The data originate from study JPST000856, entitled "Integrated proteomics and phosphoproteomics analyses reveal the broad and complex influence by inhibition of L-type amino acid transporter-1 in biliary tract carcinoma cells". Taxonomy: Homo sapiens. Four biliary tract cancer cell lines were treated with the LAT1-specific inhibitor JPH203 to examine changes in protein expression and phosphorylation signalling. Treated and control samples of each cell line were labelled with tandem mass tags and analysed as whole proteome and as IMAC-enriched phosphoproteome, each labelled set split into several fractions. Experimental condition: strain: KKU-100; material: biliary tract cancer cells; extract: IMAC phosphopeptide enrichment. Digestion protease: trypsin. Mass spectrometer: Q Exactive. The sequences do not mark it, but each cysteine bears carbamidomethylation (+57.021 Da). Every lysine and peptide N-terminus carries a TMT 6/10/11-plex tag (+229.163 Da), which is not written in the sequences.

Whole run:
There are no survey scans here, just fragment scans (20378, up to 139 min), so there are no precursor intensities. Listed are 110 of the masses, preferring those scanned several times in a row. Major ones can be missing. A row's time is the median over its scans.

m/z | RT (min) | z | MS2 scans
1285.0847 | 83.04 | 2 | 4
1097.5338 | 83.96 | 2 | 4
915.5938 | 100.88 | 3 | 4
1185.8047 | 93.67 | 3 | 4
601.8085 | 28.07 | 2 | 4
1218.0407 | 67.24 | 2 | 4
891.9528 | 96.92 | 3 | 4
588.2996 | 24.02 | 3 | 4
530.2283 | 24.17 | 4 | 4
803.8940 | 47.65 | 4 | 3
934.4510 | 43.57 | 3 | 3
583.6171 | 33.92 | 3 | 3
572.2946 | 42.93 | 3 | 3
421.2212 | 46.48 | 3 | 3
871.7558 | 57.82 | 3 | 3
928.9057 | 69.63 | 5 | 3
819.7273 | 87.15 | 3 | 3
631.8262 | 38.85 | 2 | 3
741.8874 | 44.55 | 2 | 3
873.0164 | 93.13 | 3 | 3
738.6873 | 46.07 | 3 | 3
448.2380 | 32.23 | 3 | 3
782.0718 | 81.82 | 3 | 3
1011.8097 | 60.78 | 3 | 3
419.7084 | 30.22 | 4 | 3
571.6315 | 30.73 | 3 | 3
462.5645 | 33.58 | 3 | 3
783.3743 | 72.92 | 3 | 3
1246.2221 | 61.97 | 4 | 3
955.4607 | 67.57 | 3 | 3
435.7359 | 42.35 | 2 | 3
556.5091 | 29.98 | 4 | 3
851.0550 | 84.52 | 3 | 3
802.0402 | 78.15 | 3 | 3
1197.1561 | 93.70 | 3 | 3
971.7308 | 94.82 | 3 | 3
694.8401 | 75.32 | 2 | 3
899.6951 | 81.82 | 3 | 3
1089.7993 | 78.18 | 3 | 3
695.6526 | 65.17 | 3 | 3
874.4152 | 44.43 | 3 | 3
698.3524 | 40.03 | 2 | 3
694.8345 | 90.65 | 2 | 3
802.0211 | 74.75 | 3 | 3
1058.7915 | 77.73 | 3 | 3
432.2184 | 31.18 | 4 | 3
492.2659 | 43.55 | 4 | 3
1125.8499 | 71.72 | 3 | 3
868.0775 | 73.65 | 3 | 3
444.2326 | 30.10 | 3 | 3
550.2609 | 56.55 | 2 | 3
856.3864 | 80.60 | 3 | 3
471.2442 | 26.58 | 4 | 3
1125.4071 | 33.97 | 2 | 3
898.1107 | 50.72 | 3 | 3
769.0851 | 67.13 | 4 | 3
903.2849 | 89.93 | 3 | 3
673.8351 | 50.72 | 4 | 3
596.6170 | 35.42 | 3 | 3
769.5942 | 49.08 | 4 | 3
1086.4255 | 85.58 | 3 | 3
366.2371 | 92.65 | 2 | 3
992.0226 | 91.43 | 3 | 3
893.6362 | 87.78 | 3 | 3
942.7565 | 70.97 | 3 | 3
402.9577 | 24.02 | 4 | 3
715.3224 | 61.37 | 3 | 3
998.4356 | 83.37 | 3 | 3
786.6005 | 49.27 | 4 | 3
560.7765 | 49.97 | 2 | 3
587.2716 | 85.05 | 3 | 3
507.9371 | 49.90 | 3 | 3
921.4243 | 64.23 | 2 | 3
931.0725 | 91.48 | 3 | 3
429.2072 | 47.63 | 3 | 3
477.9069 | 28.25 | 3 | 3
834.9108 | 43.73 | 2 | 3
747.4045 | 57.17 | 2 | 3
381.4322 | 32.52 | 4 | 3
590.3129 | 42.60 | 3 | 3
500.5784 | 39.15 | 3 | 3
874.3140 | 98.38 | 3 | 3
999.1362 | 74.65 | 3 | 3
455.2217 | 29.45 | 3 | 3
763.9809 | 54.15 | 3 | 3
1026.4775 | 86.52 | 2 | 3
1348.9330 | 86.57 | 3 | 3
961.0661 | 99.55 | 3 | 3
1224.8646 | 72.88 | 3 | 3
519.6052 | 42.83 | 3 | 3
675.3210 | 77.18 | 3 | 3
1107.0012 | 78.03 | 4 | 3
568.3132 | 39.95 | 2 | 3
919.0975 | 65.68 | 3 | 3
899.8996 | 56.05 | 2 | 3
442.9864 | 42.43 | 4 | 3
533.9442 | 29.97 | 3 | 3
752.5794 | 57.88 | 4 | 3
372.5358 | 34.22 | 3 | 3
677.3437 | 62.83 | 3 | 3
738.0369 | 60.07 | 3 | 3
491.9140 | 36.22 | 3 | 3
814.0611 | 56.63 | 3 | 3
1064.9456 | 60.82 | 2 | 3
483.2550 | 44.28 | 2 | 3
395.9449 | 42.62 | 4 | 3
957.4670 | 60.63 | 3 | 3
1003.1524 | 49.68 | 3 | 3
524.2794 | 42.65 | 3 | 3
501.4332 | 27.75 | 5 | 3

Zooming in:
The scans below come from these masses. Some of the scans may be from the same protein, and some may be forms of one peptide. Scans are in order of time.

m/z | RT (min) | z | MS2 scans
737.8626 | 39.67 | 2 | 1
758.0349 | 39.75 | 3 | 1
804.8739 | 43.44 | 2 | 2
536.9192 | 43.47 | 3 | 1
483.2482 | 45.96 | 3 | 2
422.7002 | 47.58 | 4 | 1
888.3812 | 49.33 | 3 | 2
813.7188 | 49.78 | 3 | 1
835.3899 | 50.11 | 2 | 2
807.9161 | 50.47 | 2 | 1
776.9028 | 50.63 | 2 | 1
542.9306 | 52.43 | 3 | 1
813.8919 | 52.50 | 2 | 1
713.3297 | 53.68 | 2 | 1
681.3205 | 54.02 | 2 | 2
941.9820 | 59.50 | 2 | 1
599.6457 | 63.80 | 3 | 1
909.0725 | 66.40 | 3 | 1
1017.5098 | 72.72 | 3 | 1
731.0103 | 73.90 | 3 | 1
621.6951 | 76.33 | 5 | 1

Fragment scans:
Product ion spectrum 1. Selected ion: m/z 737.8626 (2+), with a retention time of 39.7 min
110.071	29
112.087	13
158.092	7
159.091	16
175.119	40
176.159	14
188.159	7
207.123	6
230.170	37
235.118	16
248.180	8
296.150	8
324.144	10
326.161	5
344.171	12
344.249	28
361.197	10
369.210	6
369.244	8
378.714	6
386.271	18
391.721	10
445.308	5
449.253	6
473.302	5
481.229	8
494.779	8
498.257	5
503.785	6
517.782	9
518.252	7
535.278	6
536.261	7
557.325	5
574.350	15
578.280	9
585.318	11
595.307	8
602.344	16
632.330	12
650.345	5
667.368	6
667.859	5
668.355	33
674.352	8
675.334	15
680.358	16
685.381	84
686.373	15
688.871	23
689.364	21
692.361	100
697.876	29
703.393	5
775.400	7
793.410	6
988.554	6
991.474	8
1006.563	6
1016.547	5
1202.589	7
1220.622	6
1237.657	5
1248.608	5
Peptide call: RSET[Phospho]PPHWR, probability 99%
From: Peptidyl-prolyl cis-trans isomerase G (PPIG, Q13427)
Ions assigned: y1+ 175.119 | y2+ 361.197 | y3+ 498.257 | y4+ 595.307 | y5+ 692.361 | b1+ 386.271 | b2+ 473.302 | b3+ 602.344 | y1-NH3+ 158.092 | y2-NH3+ 344.171 | y3-NH3+ 481.229 | y4-NH3+ 578.280 | y5-NH3+ 675.334 | y6-H3PO4+ 775.400 | y8-H3PO4+ 991.474 | b3-NH3+ 585.318 | b4-H3PO4+ 685.381 | b5-H3PO4++ 391.721 | b7-H3PO4+ 1016.547 | a2+ 445.308 | a3+ 574.350 | precursor-H3PO4++ 688.871 | internal PH-CO 207.123 | internal PH 235.118 | internal HW-CO 296.150 | internal HW 324.144 | internal PPHW 518.252 | immonium H 110.071 | immonium R-NH3 112.087 | immonium W 159.091 | whole tag 230.170

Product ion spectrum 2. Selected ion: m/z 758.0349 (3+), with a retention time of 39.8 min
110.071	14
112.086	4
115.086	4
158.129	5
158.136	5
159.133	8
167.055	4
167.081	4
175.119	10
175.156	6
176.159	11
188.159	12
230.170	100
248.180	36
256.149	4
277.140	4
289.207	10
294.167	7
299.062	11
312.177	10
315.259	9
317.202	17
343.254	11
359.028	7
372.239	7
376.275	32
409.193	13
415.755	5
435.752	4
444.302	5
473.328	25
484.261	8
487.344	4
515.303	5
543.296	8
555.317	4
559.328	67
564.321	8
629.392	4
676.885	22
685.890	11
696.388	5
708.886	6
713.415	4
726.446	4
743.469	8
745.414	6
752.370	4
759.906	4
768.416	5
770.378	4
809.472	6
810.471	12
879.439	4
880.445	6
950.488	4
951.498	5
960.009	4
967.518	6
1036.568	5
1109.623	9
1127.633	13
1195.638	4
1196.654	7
Peptide call: ITDHRN[Deamidated]VS[Phospho]ES[Phospho]PNRK, probability 55%; else something unlisted, probability 45%
From: Peptidyl-prolyl cis-trans isomerase G (PPIG, Q13427), if the peptide is right
Ions assigned: y1+ 376.275 | y4+ 743.469 | y4++ 372.239 | b1+ 343.254 | b2+ 444.302 | b3+ 559.328 | b4+ 696.388 | b6+ 967.518 | b6++ 484.261 | y3-NH3+ 629.392 | y4-NH3+ 726.446 | b6-NH3+ 950.488 | a1+ 315.259 | internal DHR 409.193 | immonium H 110.071 | immonium R-NH3 112.086 | whole tag 230.170 | b6-NH3+ 13C 951.498

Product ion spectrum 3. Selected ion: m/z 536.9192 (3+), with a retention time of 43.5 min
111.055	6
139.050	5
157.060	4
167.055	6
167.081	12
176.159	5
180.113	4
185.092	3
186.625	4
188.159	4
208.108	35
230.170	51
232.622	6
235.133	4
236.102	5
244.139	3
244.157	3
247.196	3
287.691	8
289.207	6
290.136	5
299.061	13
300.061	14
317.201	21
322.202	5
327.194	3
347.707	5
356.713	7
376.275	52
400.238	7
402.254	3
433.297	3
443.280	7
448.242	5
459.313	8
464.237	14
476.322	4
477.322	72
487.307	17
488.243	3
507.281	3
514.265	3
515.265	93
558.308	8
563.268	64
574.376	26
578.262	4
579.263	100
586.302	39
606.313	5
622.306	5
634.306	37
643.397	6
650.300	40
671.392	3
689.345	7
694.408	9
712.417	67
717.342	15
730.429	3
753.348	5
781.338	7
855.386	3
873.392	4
Peptide call: SM[Oxidation]DAMSS[Phospho]PTK, probability 95%
From: Microtubule-actin cross-linking factor 1, isoforms 1/2/3/4/5 (MACF1, Q9UPN3)
Ions assigned: y1+ 376.275 | y2+ 477.322 | y3+ 574.376 | y3++ 287.691 | b1+ 317.201 | b2+ 464.237 | b3+ 579.263 | b4+ 650.300 | b5+ 781.338 | y2-H2O+ 459.313 | y4-H3PO4+ 643.397 | y4-H3PO4++ 322.202 | y5-H3PO4+ 730.429 | b2-CH4SO+ 400.238 | b3-CH4SO+ 515.265 | b4-CH4SO+ 586.302 | b5-CH4SO+ 717.342 | a1+ 289.207 | a4+ 622.306 | a5+ 753.348 | whole tag 230.170

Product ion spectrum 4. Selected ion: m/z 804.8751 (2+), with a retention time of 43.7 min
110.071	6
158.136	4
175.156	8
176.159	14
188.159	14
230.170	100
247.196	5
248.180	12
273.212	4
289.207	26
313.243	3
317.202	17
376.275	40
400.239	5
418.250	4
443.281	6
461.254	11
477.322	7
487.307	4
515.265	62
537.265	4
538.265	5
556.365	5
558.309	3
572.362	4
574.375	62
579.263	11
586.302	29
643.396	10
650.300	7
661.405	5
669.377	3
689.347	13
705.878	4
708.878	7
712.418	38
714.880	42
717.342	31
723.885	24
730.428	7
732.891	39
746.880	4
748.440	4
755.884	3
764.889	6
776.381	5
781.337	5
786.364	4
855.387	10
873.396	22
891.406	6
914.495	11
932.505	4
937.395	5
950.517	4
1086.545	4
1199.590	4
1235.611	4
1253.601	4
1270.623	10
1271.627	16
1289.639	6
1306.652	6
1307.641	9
Same neutral mass as scan 3, in a different charge state and at about the same time. A modification may sit on another residue here, which would move the fragments between the two sites. Shared peaks include scan 3's b1+, b3+, b4+, b5+, y1+, y2+ and y3+.
Peptide call: SM[Oxidation]DAMS[Phospho]SPTK, probability 75%; else SM[Oxidation]DAMSS[Phospho]PTK, probability 25%
These differ only in where the modification sits.
From: Microtubule-actin cross-linking factor 1, isoforms 1/2/3/4/5 (MACF1, Q9UPN3)
Ions assigned for the leading candidate: y1+ 376.275 | y2+ 477.322 | y3+ 574.375 | y4+ 661.405 | b1+ 317.202 | b3+ 579.263 | b4+ 650.300 | b5+ 781.337 | y3-H2O+ 556.365 | y4-H2O+ 643.396 | y5-H3PO4+ 730.428 | y7-H3PO4+ 932.505 | b2-CH4SO+ 400.239 | b3-CH4SO+ 515.265 | b4-CH4SO+ 586.302 | b5-CH4SO+ 717.342 | b7-H3PO4+ 937.395 | a1+ 289.207 | precursor-H3PO4++ 755.884 | whole tag 230.170

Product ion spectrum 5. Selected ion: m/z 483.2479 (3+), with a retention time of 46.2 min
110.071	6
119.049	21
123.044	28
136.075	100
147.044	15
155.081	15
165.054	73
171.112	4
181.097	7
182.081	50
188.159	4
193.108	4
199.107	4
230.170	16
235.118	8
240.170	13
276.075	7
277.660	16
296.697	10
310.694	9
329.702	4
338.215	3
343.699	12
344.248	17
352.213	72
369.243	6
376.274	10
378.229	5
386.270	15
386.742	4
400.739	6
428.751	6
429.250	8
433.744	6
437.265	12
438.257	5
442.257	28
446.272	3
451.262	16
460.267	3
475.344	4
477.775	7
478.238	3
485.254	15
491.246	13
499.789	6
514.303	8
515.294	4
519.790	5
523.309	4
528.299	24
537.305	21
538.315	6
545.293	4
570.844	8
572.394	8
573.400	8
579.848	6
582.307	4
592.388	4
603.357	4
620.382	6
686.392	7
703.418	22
Peptide call: not identified

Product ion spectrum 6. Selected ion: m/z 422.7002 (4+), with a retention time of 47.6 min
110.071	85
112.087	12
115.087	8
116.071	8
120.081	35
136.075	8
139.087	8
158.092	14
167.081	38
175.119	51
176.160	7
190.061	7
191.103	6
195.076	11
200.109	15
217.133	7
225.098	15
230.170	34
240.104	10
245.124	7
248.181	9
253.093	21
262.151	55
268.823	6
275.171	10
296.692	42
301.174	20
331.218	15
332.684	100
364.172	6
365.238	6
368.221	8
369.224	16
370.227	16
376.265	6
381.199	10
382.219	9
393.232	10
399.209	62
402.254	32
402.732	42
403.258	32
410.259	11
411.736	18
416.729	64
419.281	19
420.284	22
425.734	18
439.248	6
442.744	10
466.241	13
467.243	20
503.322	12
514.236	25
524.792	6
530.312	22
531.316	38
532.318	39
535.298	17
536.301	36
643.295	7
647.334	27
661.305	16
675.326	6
Peptide call: YRDVS[Phospho]PFDHSR, probability 99%
From: Tyrosine-protein phosphatase non-receptor type 1 (PTPN1, P18031)
Ions assigned: y1+ 175.119 | y2+ 262.151 | y3+ 399.209 | y3++ 200.109 | y4+ 514.236 | y5+ 661.305 | b1+ 393.232 | b2++ 275.171 | b3++ 332.684 | b4++ 382.219 | y1-NH3+ 158.092 | y2-NH3+ 245.124 | y3-H2O+ 381.199 | y3-H2O++ 191.103 | y5-H2O+ 643.295 | b3-NH3+ 647.334 | b5-H3PO4++ 416.729 | a1+ 365.238 | internal HS 225.098 | internal DH 253.093 | immonium H 110.071 | immonium R-NH3 112.087 | immonium F 120.081 | immonium Y 136.075 | whole tag 230.170

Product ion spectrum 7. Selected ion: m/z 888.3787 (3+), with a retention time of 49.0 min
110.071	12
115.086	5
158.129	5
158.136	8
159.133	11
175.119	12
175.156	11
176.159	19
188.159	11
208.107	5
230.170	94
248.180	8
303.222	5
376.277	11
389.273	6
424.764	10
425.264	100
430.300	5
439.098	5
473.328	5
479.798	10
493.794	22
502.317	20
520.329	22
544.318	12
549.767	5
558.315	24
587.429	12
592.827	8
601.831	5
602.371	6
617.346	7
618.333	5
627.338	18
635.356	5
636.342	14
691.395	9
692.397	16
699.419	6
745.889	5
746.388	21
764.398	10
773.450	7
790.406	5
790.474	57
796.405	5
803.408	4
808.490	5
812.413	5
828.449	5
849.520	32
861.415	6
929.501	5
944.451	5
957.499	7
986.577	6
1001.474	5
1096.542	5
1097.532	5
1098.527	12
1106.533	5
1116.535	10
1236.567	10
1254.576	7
Peptide call: KFDHES[Phospho]S[Phospho]PGT[Phospho]DEDKSG, probability 75%; else something unlisted, probability 25%
From: Peptidyl-prolyl cis-trans isomerase G (PPIG, Q13427), if the peptide is right
Ions assigned: y3+ 520.329 | y4+ 635.356 | y5+ 764.398 | b1+ 587.429 | b3+ 849.520 | b3++ 425.264 | b4+ 986.577 | b4++ 493.794 | b5++ 558.315 | y3-H2O+ 502.317 | y4-H2O+ 617.346 | y4-NH3+ 618.333 | y5-H2O+ 746.388 | y6-H2O+ 861.415 | y9-H3PO4+ 1116.535 | b6-H3PO4++ 592.827 | immonium H 110.071 | whole tag 230.170

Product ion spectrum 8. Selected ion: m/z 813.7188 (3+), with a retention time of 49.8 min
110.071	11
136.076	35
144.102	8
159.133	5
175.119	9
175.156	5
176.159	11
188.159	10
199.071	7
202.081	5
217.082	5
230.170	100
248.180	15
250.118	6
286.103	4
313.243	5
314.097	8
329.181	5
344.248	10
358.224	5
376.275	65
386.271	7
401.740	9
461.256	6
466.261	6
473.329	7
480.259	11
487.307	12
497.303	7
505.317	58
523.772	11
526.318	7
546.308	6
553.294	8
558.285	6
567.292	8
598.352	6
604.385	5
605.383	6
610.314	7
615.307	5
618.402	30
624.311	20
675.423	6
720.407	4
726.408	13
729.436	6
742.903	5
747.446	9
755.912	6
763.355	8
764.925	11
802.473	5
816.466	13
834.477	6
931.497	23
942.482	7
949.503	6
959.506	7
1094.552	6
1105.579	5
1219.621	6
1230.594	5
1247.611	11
Peptide call: RQTQSESSNYDS[Phospho]ELEK, probability 95%
From: Transcriptional regulator ATRX (ATRX, P46100)
Ions assigned: y1+ 376.275 | y2+ 505.317 | y3+ 618.402 | y4+ 747.446 | b1+ 386.271 | b6+ 959.506 | b6++ 480.259 | b7++ 523.772 | b8++ 567.292 | b9+ 1247.611 | b9++ 624.311 | b11++ 763.355 | y2-H2O+ 487.307 | y4-H2O+ 729.436 | y5-H3PO4+ 816.466 | y6-H3PO4+ 931.497 | y7-H3PO4+ 1094.552 | b2-NH3+ 497.303 | b3-NH3+ 598.352 | b4-NH3+ 726.408 | b6-NH3+ 942.482 | b8-H2O++ 558.285 | b9-NH3+ 1230.594 | b9-H2O++ 615.307 | a9+ 1219.621 | internal SE-H2O 199.071 | internal SN 202.081 | internal SE 217.082 | immonium Y 136.076 | whole tag 230.170

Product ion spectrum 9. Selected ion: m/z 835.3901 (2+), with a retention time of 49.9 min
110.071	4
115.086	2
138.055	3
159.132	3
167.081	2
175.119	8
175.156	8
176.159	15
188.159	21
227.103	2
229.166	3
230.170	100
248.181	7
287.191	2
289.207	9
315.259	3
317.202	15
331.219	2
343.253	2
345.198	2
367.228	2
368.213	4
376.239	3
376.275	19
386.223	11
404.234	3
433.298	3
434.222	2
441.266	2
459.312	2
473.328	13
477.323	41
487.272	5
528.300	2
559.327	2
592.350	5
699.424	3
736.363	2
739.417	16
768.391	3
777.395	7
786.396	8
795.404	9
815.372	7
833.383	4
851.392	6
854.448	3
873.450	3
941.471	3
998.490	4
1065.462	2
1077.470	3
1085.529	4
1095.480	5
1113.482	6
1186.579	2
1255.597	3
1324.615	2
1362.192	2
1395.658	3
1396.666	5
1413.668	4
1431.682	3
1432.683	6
Peptide call: SS[Phospho]TSGSDFDTK, probability 50%; else SST[Phospho]SGSDFDTK, probability 45%
These differ only in where the modification sits.
From: Transcriptional regulator ATRX (ATRX, P46100)
Ions assigned for the leading candidate: y1+ 376.275 | y2+ 477.323 | y3+ 592.350 | y4+ 739.417 | y5+ 854.448 | y6+ 941.471 | y7+ 998.490 | y8+ 1085.529 | y9+ 1186.579 | b1+ 317.202 | y2-H2O+ 459.312 | y10-H3PO4+ 1255.597 | b2-H3PO4+ 386.223 | b3-H3PO4+ 487.272 | b7-H3PO4+ 833.383 | b9-H3PO4+ 1095.480 | a1+ 289.207 | precursor-H3PO4++ 786.396 | whole tag 230.170

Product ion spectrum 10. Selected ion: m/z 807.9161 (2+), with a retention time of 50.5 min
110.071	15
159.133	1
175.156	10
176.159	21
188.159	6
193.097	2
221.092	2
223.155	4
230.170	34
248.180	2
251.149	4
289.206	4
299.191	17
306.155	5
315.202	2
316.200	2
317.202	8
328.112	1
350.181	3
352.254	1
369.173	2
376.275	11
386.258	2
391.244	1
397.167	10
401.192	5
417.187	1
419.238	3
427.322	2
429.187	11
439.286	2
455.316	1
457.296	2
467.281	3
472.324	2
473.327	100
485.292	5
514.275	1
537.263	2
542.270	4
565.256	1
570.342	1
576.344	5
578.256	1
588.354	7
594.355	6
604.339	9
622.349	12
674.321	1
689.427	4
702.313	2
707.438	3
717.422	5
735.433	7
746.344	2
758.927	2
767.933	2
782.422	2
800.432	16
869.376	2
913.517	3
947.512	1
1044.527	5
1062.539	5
Peptide call: S[Phospho]VCLRGCPK, probability 45%; else something unlisted, probability 55%
From: Docking protein 4 (DOK4, Q8TEW6), if the peptide is right
Ions assigned: y1+ 376.275 | y2+ 473.327 | b1+ 397.167 | y2-H2O+ 455.316 | b7-H3PO4+ 1044.527 | a1+ 369.173 | precursor-H3PO4++ 758.927 | whole tag 230.170

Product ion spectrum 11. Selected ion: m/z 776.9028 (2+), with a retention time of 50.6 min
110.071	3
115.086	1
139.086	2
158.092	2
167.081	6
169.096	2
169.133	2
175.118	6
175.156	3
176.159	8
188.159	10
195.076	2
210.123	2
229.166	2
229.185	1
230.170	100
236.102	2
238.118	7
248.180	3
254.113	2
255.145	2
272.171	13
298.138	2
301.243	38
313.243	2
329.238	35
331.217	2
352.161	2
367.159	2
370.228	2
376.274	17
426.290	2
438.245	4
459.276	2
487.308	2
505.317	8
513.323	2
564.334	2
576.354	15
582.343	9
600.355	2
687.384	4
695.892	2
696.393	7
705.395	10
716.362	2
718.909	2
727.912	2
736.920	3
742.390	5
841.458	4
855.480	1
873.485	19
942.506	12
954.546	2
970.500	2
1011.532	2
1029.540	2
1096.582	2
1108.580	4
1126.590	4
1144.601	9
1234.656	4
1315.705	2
Peptide call: VPSS[Phospho]PAEAEK, probability 99%
From: Terminal uridylyltransferase 4 (TUT4, Q5TAX3)
Ions assigned: y1+ 376.274 | y2+ 505.317 | y3+ 576.354 | y4+ 705.395 | y6+ 873.485 | b1+ 329.238 | b2+ 426.290 | b3+ 513.323 | y2-H2O+ 487.308 | y4-H2O+ 687.384 | y6-H2O+ 855.480 | y7-H3PO4+ 942.506 | y8-H3PO4+ 1029.540 | y9-H3PO4+ 1126.590 | b4-H3PO4+ 582.343 | a1+ 301.243 | precursor-H3PO4++ 727.912 | internal PA 169.096 | internal PAE 298.138 | whole tag 230.170

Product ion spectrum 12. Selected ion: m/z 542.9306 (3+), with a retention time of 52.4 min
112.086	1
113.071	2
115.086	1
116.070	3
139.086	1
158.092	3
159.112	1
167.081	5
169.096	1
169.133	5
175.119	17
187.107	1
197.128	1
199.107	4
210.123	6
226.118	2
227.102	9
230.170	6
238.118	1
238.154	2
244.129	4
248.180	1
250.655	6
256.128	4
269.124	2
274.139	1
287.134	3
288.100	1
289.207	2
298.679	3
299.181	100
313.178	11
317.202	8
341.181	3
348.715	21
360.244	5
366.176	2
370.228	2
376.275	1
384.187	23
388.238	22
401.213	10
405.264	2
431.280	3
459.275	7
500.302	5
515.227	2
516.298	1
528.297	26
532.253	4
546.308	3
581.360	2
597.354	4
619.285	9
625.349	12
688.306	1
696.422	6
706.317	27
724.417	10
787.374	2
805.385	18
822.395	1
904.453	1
Peptide call: SAAS[Phospho]PVVSSMPER, probability 99%
From: Protein SON (SON, P18583)
Ions assigned: y1+ 175.119 | y3+ 401.213 | y4+ 532.253 | y5+ 619.285 | y6+ 706.317 | y7+ 805.385 | y8+ 904.453 | b1+ 317.202 | b2+ 388.238 | b3+ 459.275 | b6+ 822.395 | y1-NH3+ 158.092 | y2-NH3+ 287.134 | y3-NH3+ 384.187 | y4-NH3+ 515.227 | y6-H2O+ 688.306 | y7-H2O+ 787.374 | b2-H2O+ 370.228 | b4-H3PO4+ 528.297 | b5-H3PO4+ 625.349 | b6-H3PO4+ 724.417 | a1+ 289.207 | a2+ 360.244 | a3+ 431.280 | internal VS-CO 159.112 | internal VS-H2O 169.096 | internal PV-CO 169.133 | internal VS 187.107 | internal PV 197.128 | internal PE-CO 199.107 | internal PE 227.102 | internal VSS-H2O 256.128 | internal VSS 274.139 | immonium R-NH3 112.086 | whole tag 230.170

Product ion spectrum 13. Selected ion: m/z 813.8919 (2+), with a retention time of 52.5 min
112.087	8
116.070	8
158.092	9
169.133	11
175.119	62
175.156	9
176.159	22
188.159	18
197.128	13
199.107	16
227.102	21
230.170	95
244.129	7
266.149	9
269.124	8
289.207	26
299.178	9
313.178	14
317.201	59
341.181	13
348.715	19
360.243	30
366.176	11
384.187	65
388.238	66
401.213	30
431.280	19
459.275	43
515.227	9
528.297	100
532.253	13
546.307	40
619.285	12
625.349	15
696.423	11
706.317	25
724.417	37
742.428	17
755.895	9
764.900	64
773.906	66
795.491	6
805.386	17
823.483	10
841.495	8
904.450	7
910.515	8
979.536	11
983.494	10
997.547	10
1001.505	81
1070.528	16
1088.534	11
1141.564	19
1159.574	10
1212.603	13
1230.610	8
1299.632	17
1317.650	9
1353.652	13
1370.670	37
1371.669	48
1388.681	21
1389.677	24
The same neutral mass as scan 12, at another charge and at about the same time. The peaks in common include that scan's b3+, y1+, y3+, y4+, y5+, y6+, y7+ and y8+.
Peptide call: SAAS[Phospho]PVVSSMPER, probability 99%
From: Protein SON (SON, P18583)
Ions assigned: y1+ 175.119 | y3+ 401.213 | y4+ 532.253 | y5+ 619.285 | y6+ 706.317 | y7+ 805.386 | y8+ 904.450 | y9+ 1001.505 | b1+ 317.201 | b2+ 388.238 | b3+ 459.275 | y1-NH3+ 158.092 | y3-NH3+ 384.187 | y4-NH3+ 515.227 | y9-H2O+ 983.494 | y10-H3PO4+ 1070.528 | y11-H3PO4+ 1141.564 | y12-H3PO4+ 1212.603 | b4-H3PO4+ 528.297 | b5-H3PO4+ 625.349 | b6-H3PO4+ 724.417 | b7-H3PO4+ 823.483 | b8-H3PO4+ 910.515 | b9-H3PO4+ 997.547 | a1+ 289.207 | a2+ 360.243 | a3+ 431.280 | precursor-H3PO4++ 764.900 | internal PV-CO 169.133 | internal PV 197.128 | internal PE-CO 199.107 | internal PE 227.102 | immonium R-NH3 112.087 | whole tag 230.170

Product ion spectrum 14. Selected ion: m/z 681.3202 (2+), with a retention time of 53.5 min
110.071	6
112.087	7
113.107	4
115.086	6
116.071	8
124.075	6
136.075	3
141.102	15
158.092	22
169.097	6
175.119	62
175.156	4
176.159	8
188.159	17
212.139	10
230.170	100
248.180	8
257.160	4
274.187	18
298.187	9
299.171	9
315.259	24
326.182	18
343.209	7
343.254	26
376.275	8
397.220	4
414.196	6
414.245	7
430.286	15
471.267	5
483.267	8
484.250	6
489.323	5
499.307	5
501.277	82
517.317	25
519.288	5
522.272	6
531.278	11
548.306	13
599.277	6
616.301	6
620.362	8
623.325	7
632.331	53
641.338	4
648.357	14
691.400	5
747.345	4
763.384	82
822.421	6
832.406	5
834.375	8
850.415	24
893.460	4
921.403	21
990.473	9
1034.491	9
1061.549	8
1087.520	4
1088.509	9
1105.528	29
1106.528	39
Peptide call: LSSMDSAS[Phospho]VR, probability 99%
From: Disintegrin and metalloproteinase domain-containing protein 17 (ADAM17, P78536)
Ions assigned: y1+ 175.119 | y2+ 274.187 | b1+ 343.254 | b2+ 430.286 | b3+ 517.317 | b4+ 648.357 | b5+ 763.384 | b6+ 850.415 | y1-NH3+ 158.092 | y2-NH3+ 257.160 | y3-H3PO4+ 343.209 | y4-H3PO4+ 414.245 | y5-H3PO4+ 501.277 | y6-H3PO4+ 616.301 | y7-H3PO4+ 747.345 | y8-H3PO4+ 834.375 | y9-H3PO4+ 921.403 | b3-H2O+ 499.307 | b6-H2O+ 832.406 | b8-H3PO4+ 990.473 | a1+ 315.259 | a3+ 489.323 | a4+ 620.362 | a6+ 822.421 | precursor-H3PO4++ 632.331 | immonium R-NH3 112.087 | whole tag 230.170

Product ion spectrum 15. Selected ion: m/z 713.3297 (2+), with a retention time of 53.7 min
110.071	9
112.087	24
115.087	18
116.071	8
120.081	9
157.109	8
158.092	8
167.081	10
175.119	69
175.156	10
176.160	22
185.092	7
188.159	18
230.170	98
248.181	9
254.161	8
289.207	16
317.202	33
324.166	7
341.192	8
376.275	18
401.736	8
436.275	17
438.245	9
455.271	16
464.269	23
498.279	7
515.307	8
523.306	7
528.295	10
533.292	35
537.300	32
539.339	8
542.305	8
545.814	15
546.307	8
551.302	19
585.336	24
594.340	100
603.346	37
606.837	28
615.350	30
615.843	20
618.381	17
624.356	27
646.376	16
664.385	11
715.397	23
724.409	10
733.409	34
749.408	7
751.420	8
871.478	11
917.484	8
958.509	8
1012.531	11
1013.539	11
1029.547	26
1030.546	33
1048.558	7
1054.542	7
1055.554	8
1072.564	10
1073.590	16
Peptide call: SFSIS[Phospho]PS[Phospho]RR, probability 98%
From: Protein SON (SON, P18583)
Ions assigned: y1+ 175.119 | b1+ 317.202 | b2+ 464.269 | b3+ 551.302 | b4+ 664.385 | y1-H2O+ 157.109 | y1-NH3+ 158.092 | b3-H2O+ 533.292 | b4-H2O+ 646.376 | b5-H3PO4+ 733.409 | a1+ 289.207 | a2+ 436.275 | a3+ 523.306 | immonium R-NH3 112.087 | immonium F 120.081 | whole tag 230.170

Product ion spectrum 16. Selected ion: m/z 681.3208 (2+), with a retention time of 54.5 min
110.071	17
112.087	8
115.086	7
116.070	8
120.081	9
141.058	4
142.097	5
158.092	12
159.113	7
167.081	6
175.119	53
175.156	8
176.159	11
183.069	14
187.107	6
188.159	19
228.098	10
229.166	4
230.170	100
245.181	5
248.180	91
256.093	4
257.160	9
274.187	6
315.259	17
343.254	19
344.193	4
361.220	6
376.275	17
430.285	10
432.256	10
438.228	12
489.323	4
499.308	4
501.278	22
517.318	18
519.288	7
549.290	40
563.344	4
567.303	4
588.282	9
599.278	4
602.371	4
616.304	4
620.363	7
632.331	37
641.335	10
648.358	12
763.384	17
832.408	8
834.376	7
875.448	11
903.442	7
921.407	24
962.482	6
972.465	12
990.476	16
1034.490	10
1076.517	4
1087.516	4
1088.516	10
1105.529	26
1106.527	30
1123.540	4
Same precursor as scan 14. A modification may sit on another residue here, which would move the fragments between the two sites. Recurring here: that scan's b1+, b2+, b3+, b4+, b5+, y1+ and y2+.
Peptide call: LSSMDS[Phospho]ASVR, probability 99%
From: Disintegrin and metalloproteinase domain-containing protein 17 (ADAM17, P78536)
Ions assigned: y1+ 175.119 | y2+ 274.187 | y3+ 361.220 | y4+ 432.256 | b1+ 343.254 | b2+ 430.285 | b3+ 517.318 | b4+ 648.358 | b5+ 763.384 | y1-NH3+ 158.092 | y2-NH3+ 257.160 | y3-NH3+ 344.193 | y5-H3PO4+ 501.278 | y6-H3PO4+ 616.304 | y8-H3PO4+ 834.376 | y9-H3PO4+ 921.407 | b3-H2O+ 499.308 | b6-H3PO4+ 832.408 | b7-H3PO4+ 903.442 | b8-H3PO4+ 990.476 | a1+ 315.259 | a3+ 489.323 | a4+ 620.363 | precursor-H3PO4++ 632.331 | immonium R-NH3 112.087 | whole tag 230.170

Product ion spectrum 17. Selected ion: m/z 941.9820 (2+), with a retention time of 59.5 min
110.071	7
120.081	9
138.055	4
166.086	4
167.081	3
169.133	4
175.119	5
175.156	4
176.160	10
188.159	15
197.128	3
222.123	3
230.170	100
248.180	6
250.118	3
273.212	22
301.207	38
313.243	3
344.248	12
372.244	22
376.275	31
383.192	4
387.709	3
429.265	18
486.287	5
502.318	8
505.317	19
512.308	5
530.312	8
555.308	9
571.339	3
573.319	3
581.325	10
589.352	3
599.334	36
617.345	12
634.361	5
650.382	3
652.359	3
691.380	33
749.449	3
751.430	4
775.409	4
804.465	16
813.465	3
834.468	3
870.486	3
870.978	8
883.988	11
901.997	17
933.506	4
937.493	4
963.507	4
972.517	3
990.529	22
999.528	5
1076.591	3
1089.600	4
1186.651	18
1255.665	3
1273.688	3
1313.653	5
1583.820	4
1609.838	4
Peptide call: AAGTS[Phospho]PVGEIGEEK, probability 98%
From: Protein SON (SON, P18583)
Ions assigned: y1+ 376.275 | y2+ 505.317 | y3+ 634.361 | y4+ 691.380 | y5+ 804.465 | y6+ 933.506 | y7+ 990.529 | y8+ 1089.600 | y9+ 1186.651 | b1+ 301.207 | b2+ 372.244 | b3+ 429.265 | b4+ 530.312 | y7-H2O+ 972.517 | y10-H3PO4+ 1255.665 | b5-H3PO4+ 599.334 | a1+ 273.212 | a2+ 344.248 | a4+ 502.318 | internal PV-CO 169.133 | internal PV 197.128 | internal PVGE 383.192 | whole tag 230.170

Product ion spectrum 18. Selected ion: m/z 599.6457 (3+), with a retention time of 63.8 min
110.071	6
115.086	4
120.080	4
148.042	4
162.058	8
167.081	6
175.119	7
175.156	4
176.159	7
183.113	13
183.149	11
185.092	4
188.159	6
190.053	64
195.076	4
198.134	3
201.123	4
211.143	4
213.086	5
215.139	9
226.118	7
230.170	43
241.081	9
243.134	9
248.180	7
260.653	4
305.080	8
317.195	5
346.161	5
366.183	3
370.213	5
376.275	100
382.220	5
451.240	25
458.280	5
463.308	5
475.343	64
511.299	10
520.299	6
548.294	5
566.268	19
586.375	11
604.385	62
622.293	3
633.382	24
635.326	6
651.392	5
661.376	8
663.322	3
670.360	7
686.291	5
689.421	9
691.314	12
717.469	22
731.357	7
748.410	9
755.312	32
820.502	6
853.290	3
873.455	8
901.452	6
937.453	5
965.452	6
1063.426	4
Peptide call: no reliable match

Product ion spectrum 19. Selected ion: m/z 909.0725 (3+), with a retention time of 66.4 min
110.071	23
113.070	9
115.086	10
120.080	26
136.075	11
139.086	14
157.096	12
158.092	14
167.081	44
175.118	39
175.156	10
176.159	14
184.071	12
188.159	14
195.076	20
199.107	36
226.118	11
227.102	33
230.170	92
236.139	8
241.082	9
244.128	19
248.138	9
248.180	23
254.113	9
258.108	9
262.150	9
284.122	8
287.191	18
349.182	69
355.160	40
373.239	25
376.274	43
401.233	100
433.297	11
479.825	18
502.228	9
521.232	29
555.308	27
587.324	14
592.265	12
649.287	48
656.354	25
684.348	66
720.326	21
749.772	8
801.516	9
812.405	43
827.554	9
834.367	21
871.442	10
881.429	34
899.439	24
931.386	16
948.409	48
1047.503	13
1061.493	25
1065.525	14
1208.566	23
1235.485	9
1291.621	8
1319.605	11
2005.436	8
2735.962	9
Peptide call: GNPGEQSPS[Phospho]PEQFINNAGAGDSSR, probability 95%; else GNPGEQS[Phospho]PSPEQFINNAGAGDSSR, probability 5%
These differ only in where the modification sits.
From: Centrosomal protein of 41 kDa (CEP41, Q9BYV8)
Ions assigned for the leading candidate: y1+ 175.118 | y2+ 262.150 | y3+ 349.182 | y5+ 521.232 | y6+ 592.265 | y7+ 649.287 | y8+ 720.326 | y9+ 834.367 | y10+ 948.409 | y11+ 1061.493 | y12+ 1208.566 | b1+ 287.191 | b2+ 401.233 | b4+ 555.308 | b5+ 684.348 | b6+ 812.405 | b7+ 899.439 | y1-NH3+ 158.092 | y10-NH3+ 931.386 | y13-NH3+ 1319.605 | b7-H2O+ 881.429 | a2+ 373.239 | a5+ 656.354 | a7+ 871.442 | internal PE-CO 199.107 | internal PE 227.102 | internal EQ 258.108 | internal PGE 284.122 | internal PEQ 355.160 | internal PEQF 502.228 | immonium F 120.080 | whole tag 230.170

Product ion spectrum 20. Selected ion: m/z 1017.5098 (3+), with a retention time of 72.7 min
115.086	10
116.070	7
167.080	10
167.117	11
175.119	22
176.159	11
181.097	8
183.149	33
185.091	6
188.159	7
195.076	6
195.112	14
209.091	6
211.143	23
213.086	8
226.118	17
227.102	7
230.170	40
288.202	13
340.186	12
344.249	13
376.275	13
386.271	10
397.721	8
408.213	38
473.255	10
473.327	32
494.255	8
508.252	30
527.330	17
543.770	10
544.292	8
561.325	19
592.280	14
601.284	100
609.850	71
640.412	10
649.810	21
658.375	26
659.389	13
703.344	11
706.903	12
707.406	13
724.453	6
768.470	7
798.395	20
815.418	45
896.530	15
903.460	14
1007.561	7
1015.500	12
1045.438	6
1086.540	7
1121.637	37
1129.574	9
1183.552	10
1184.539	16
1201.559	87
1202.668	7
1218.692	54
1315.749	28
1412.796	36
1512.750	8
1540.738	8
Peptide call: REGAGDAEADPLEPPPPQQQLGLS[Phospho]LR, probability 99%
From: Death-inducer obliterator 1 (DIDO1, Q9BTC0)
Ions assigned: y1+ 175.119 | y2+ 288.202 | b1+ 386.271 | b6+ 815.418 | b6++ 408.213 | b8+ 1015.500 | b8++ 508.252 | b9+ 1086.540 | b9++ 543.770 | b10+ 1201.559 | b10++ 601.284 | b11++ 649.810 | b13+ 1540.738 | y5-H3PO4+ 527.330 | y6-H3PO4+ 640.412 | y7-H3PO4+ 768.470 | y8-H3PO4+ 896.530 | y10-H3PO4+ 1121.637 | y10-H3PO4++ 561.325 | y11-H3PO4+ 1218.692 | y11-H3PO4++ 609.850 | y12-H3PO4+ 1315.749 | y12-H3PO4++ 658.375 | y13-H3PO4+ 1412.796 | y13-H3PO4++ 706.903 | b6-NH3+ 798.395 | b10-H2O+ 1183.552 | b10-NH3+ 1184.539 | b10-H2O++ 592.280 | a13+ 1512.750 | internal PP-CO 167.117 | internal PL-CO 183.149 | internal DP-CO 185.091 | internal PP 195.112 | internal EP-H2O 209.091 | internal PL 211.143 | internal DP 213.086 | internal PQ 226.118 | internal EP 227.102 | internal PLE 340.186 | whole tag 230.170 | y13-H3PO4++ 13C 707.406

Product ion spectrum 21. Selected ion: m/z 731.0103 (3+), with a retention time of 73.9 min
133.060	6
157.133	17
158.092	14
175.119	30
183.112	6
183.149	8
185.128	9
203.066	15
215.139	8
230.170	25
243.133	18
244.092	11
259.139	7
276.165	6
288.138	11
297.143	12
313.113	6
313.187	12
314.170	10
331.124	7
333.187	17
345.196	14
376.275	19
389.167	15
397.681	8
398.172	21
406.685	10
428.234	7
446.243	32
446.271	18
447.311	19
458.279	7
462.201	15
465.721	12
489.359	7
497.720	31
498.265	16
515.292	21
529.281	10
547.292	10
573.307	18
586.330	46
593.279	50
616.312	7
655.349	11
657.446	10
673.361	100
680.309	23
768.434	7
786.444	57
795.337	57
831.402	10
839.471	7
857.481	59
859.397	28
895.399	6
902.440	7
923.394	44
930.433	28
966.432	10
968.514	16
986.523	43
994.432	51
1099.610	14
Peptide call: DTM[Oxidation]SDQALEALSAS[Phospho]LGTR, probability 99%
From: Calpastatin (CAST, P20810)
Ions assigned: y1+ 175.119 | y2+ 276.165 | y3+ 333.187 | y4+ 446.271 | b1+ 345.196 | b2+ 446.243 | b3+ 593.279 | b4+ 680.309 | b5+ 795.337 | b6+ 923.394 | b7+ 994.432 | y1-NH3+ 158.092 | y2-NH3+ 259.139 | y5-H3PO4+ 515.292 | y6-H3PO4+ 586.330 | y7-H3PO4+ 673.361 | y8-H3PO4+ 786.444 | y9-H3PO4+ 857.481 | y10-H3PO4+ 986.523 | y11-H3PO4+ 1099.610 | b2-H2O+ 428.234 | b3-CH4SO+ 529.281 | b4-CH4SO+ 616.312 | b6-CH4SO+ 859.397 | b7-CH4SO+ 930.433 | a6+ 895.399 | a7+ 966.432 | internal AL-CO 157.133 | internal AL 185.128 | internal SD 203.066 | internal LE-CO 215.139 | internal LE 243.133 | internal DQ 244.092 | internal SDQ-H2O 313.113 | internal QAL 313.187 | internal ALE 314.170 | internal SDQ 331.124 | whole tag 230.170

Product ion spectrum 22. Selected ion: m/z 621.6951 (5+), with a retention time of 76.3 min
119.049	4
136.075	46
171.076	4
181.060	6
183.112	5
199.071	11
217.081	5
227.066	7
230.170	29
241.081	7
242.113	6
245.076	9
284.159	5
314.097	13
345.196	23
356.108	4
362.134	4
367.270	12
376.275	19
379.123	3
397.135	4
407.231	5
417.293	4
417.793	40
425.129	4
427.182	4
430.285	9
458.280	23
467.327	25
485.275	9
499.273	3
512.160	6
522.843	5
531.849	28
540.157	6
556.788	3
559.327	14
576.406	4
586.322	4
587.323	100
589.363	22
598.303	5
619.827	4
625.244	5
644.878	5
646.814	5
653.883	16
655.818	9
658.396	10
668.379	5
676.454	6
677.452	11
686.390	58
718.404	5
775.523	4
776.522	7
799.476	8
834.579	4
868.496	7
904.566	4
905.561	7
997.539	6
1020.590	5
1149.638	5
Peptide call: DIEVLS[Phospho]EDT[Phospho]DYEEDEVTKK, probability 65%; else DIEVLS[Phospho]EDTDY[Phospho]EEDEVTKK, probability 30%
These differ only in where the modification sits.
From: AT-rich interactive domain-containing protein 4B (ARID4B, Q4LE39)
Ions assigned for the leading candidate: y1+ 376.275 | y2++ 367.270 | y3+ 834.579 | y3++ 417.793 | y4++ 467.327 | y5++ 531.849 | y6++ 589.363 | y7++ 653.883 | y8++ 718.404 | b1+ 345.196 | b2+ 458.280 | b3+ 587.323 | b4+ 686.390 | b5+ 799.476 | y5-H2O++ 522.843 | y7-H2O++ 644.878 | b4-H2O+ 668.379 | b6-H3PO4+ 868.496 | b7-H3PO4+ 997.539 | a2+ 430.285 | a3+ 559.327 | a4+ 658.396 | internal ED-CO 217.081 | internal ED-H2O 227.066 | internal ED 245.076 | immonium Y 136.075 | whole tag 230.170

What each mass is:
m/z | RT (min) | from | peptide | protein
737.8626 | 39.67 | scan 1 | RSET[Phospho]PPHWR | PPIG
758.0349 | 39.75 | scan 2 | ITDHRN[Deamidated]VS[Phospho]ES[Phospho]PNRK (uncertain) | PPIG, if the peptide is right
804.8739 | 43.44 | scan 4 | SM[Oxidation]DAMS[Phospho]SPTK (site uncertain) | MACF1
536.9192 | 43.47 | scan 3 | SM[Oxidation]DAMSS[Phospho]PTK | MACF1
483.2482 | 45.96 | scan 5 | unlabelled | -
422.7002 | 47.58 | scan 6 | YRDVS[Phospho]PFDHSR | PTPN1
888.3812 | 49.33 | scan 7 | KFDHES[Phospho]S[Phospho]PGT[Phospho]DEDKSG (uncertain) | PPIG, if the peptide is right
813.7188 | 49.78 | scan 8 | RQTQSESSNYDS[Phospho]ELEK | ATRX
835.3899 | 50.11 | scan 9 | SS[Phospho]TSGSDFDTK (site uncertain) | ATRX
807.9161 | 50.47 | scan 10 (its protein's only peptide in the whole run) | S[Phospho]VCLRGCPK (only a guess) | DOK4, if the peptide is right (rests on one peptide)
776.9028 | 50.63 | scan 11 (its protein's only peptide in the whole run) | VPSS[Phospho]PAEAEK | TUT4 (rests on one peptide)
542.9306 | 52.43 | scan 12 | SAAS[Phospho]PVVSSMPER | SON
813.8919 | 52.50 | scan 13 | SAAS[Phospho]PVVSSMPER | SON
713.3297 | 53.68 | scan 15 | SFSIS[Phospho]PS[Phospho]RR | SON
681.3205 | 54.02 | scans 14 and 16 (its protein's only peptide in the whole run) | LSSMDS[Phospho]ASVR | ADAM17 (rests on one peptide)
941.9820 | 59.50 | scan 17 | AAGTS[Phospho]PVGEIGEEK | SON
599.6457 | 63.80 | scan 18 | unlabelled | -
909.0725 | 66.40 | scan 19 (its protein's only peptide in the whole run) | GNPGEQSPS[Phospho]PEQFINNAGAGDSSR (site uncertain) | CEP41 (rests on one peptide)
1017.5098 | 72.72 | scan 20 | REGAGDAEADPLEPPPPQQQLGLS[Phospho]LR | DIDO1
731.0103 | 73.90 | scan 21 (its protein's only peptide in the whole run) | DTM[Oxidation]SDQALEALSAS[Phospho]LGTR | CAST (rests on one peptide)
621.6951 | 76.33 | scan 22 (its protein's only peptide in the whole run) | DIEVLS[Phospho]EDT[Phospho]DYEEDEVTKK (site uncertain) | ARID4B (rests on one peptide)

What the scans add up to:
- Scans 8 and 9: 2 peptides of Transcriptional regulator ATRX (ATRX, P46100). These scans cover residues 783-793 and 808-823 of its 2492 residues.
- Scans 12, 13, 15 and 17: 3 peptides of Protein SON (SON, P18583). These scans cover residues 1552-1565, 1766-1778 and 1948-1956 of its 2426 residues.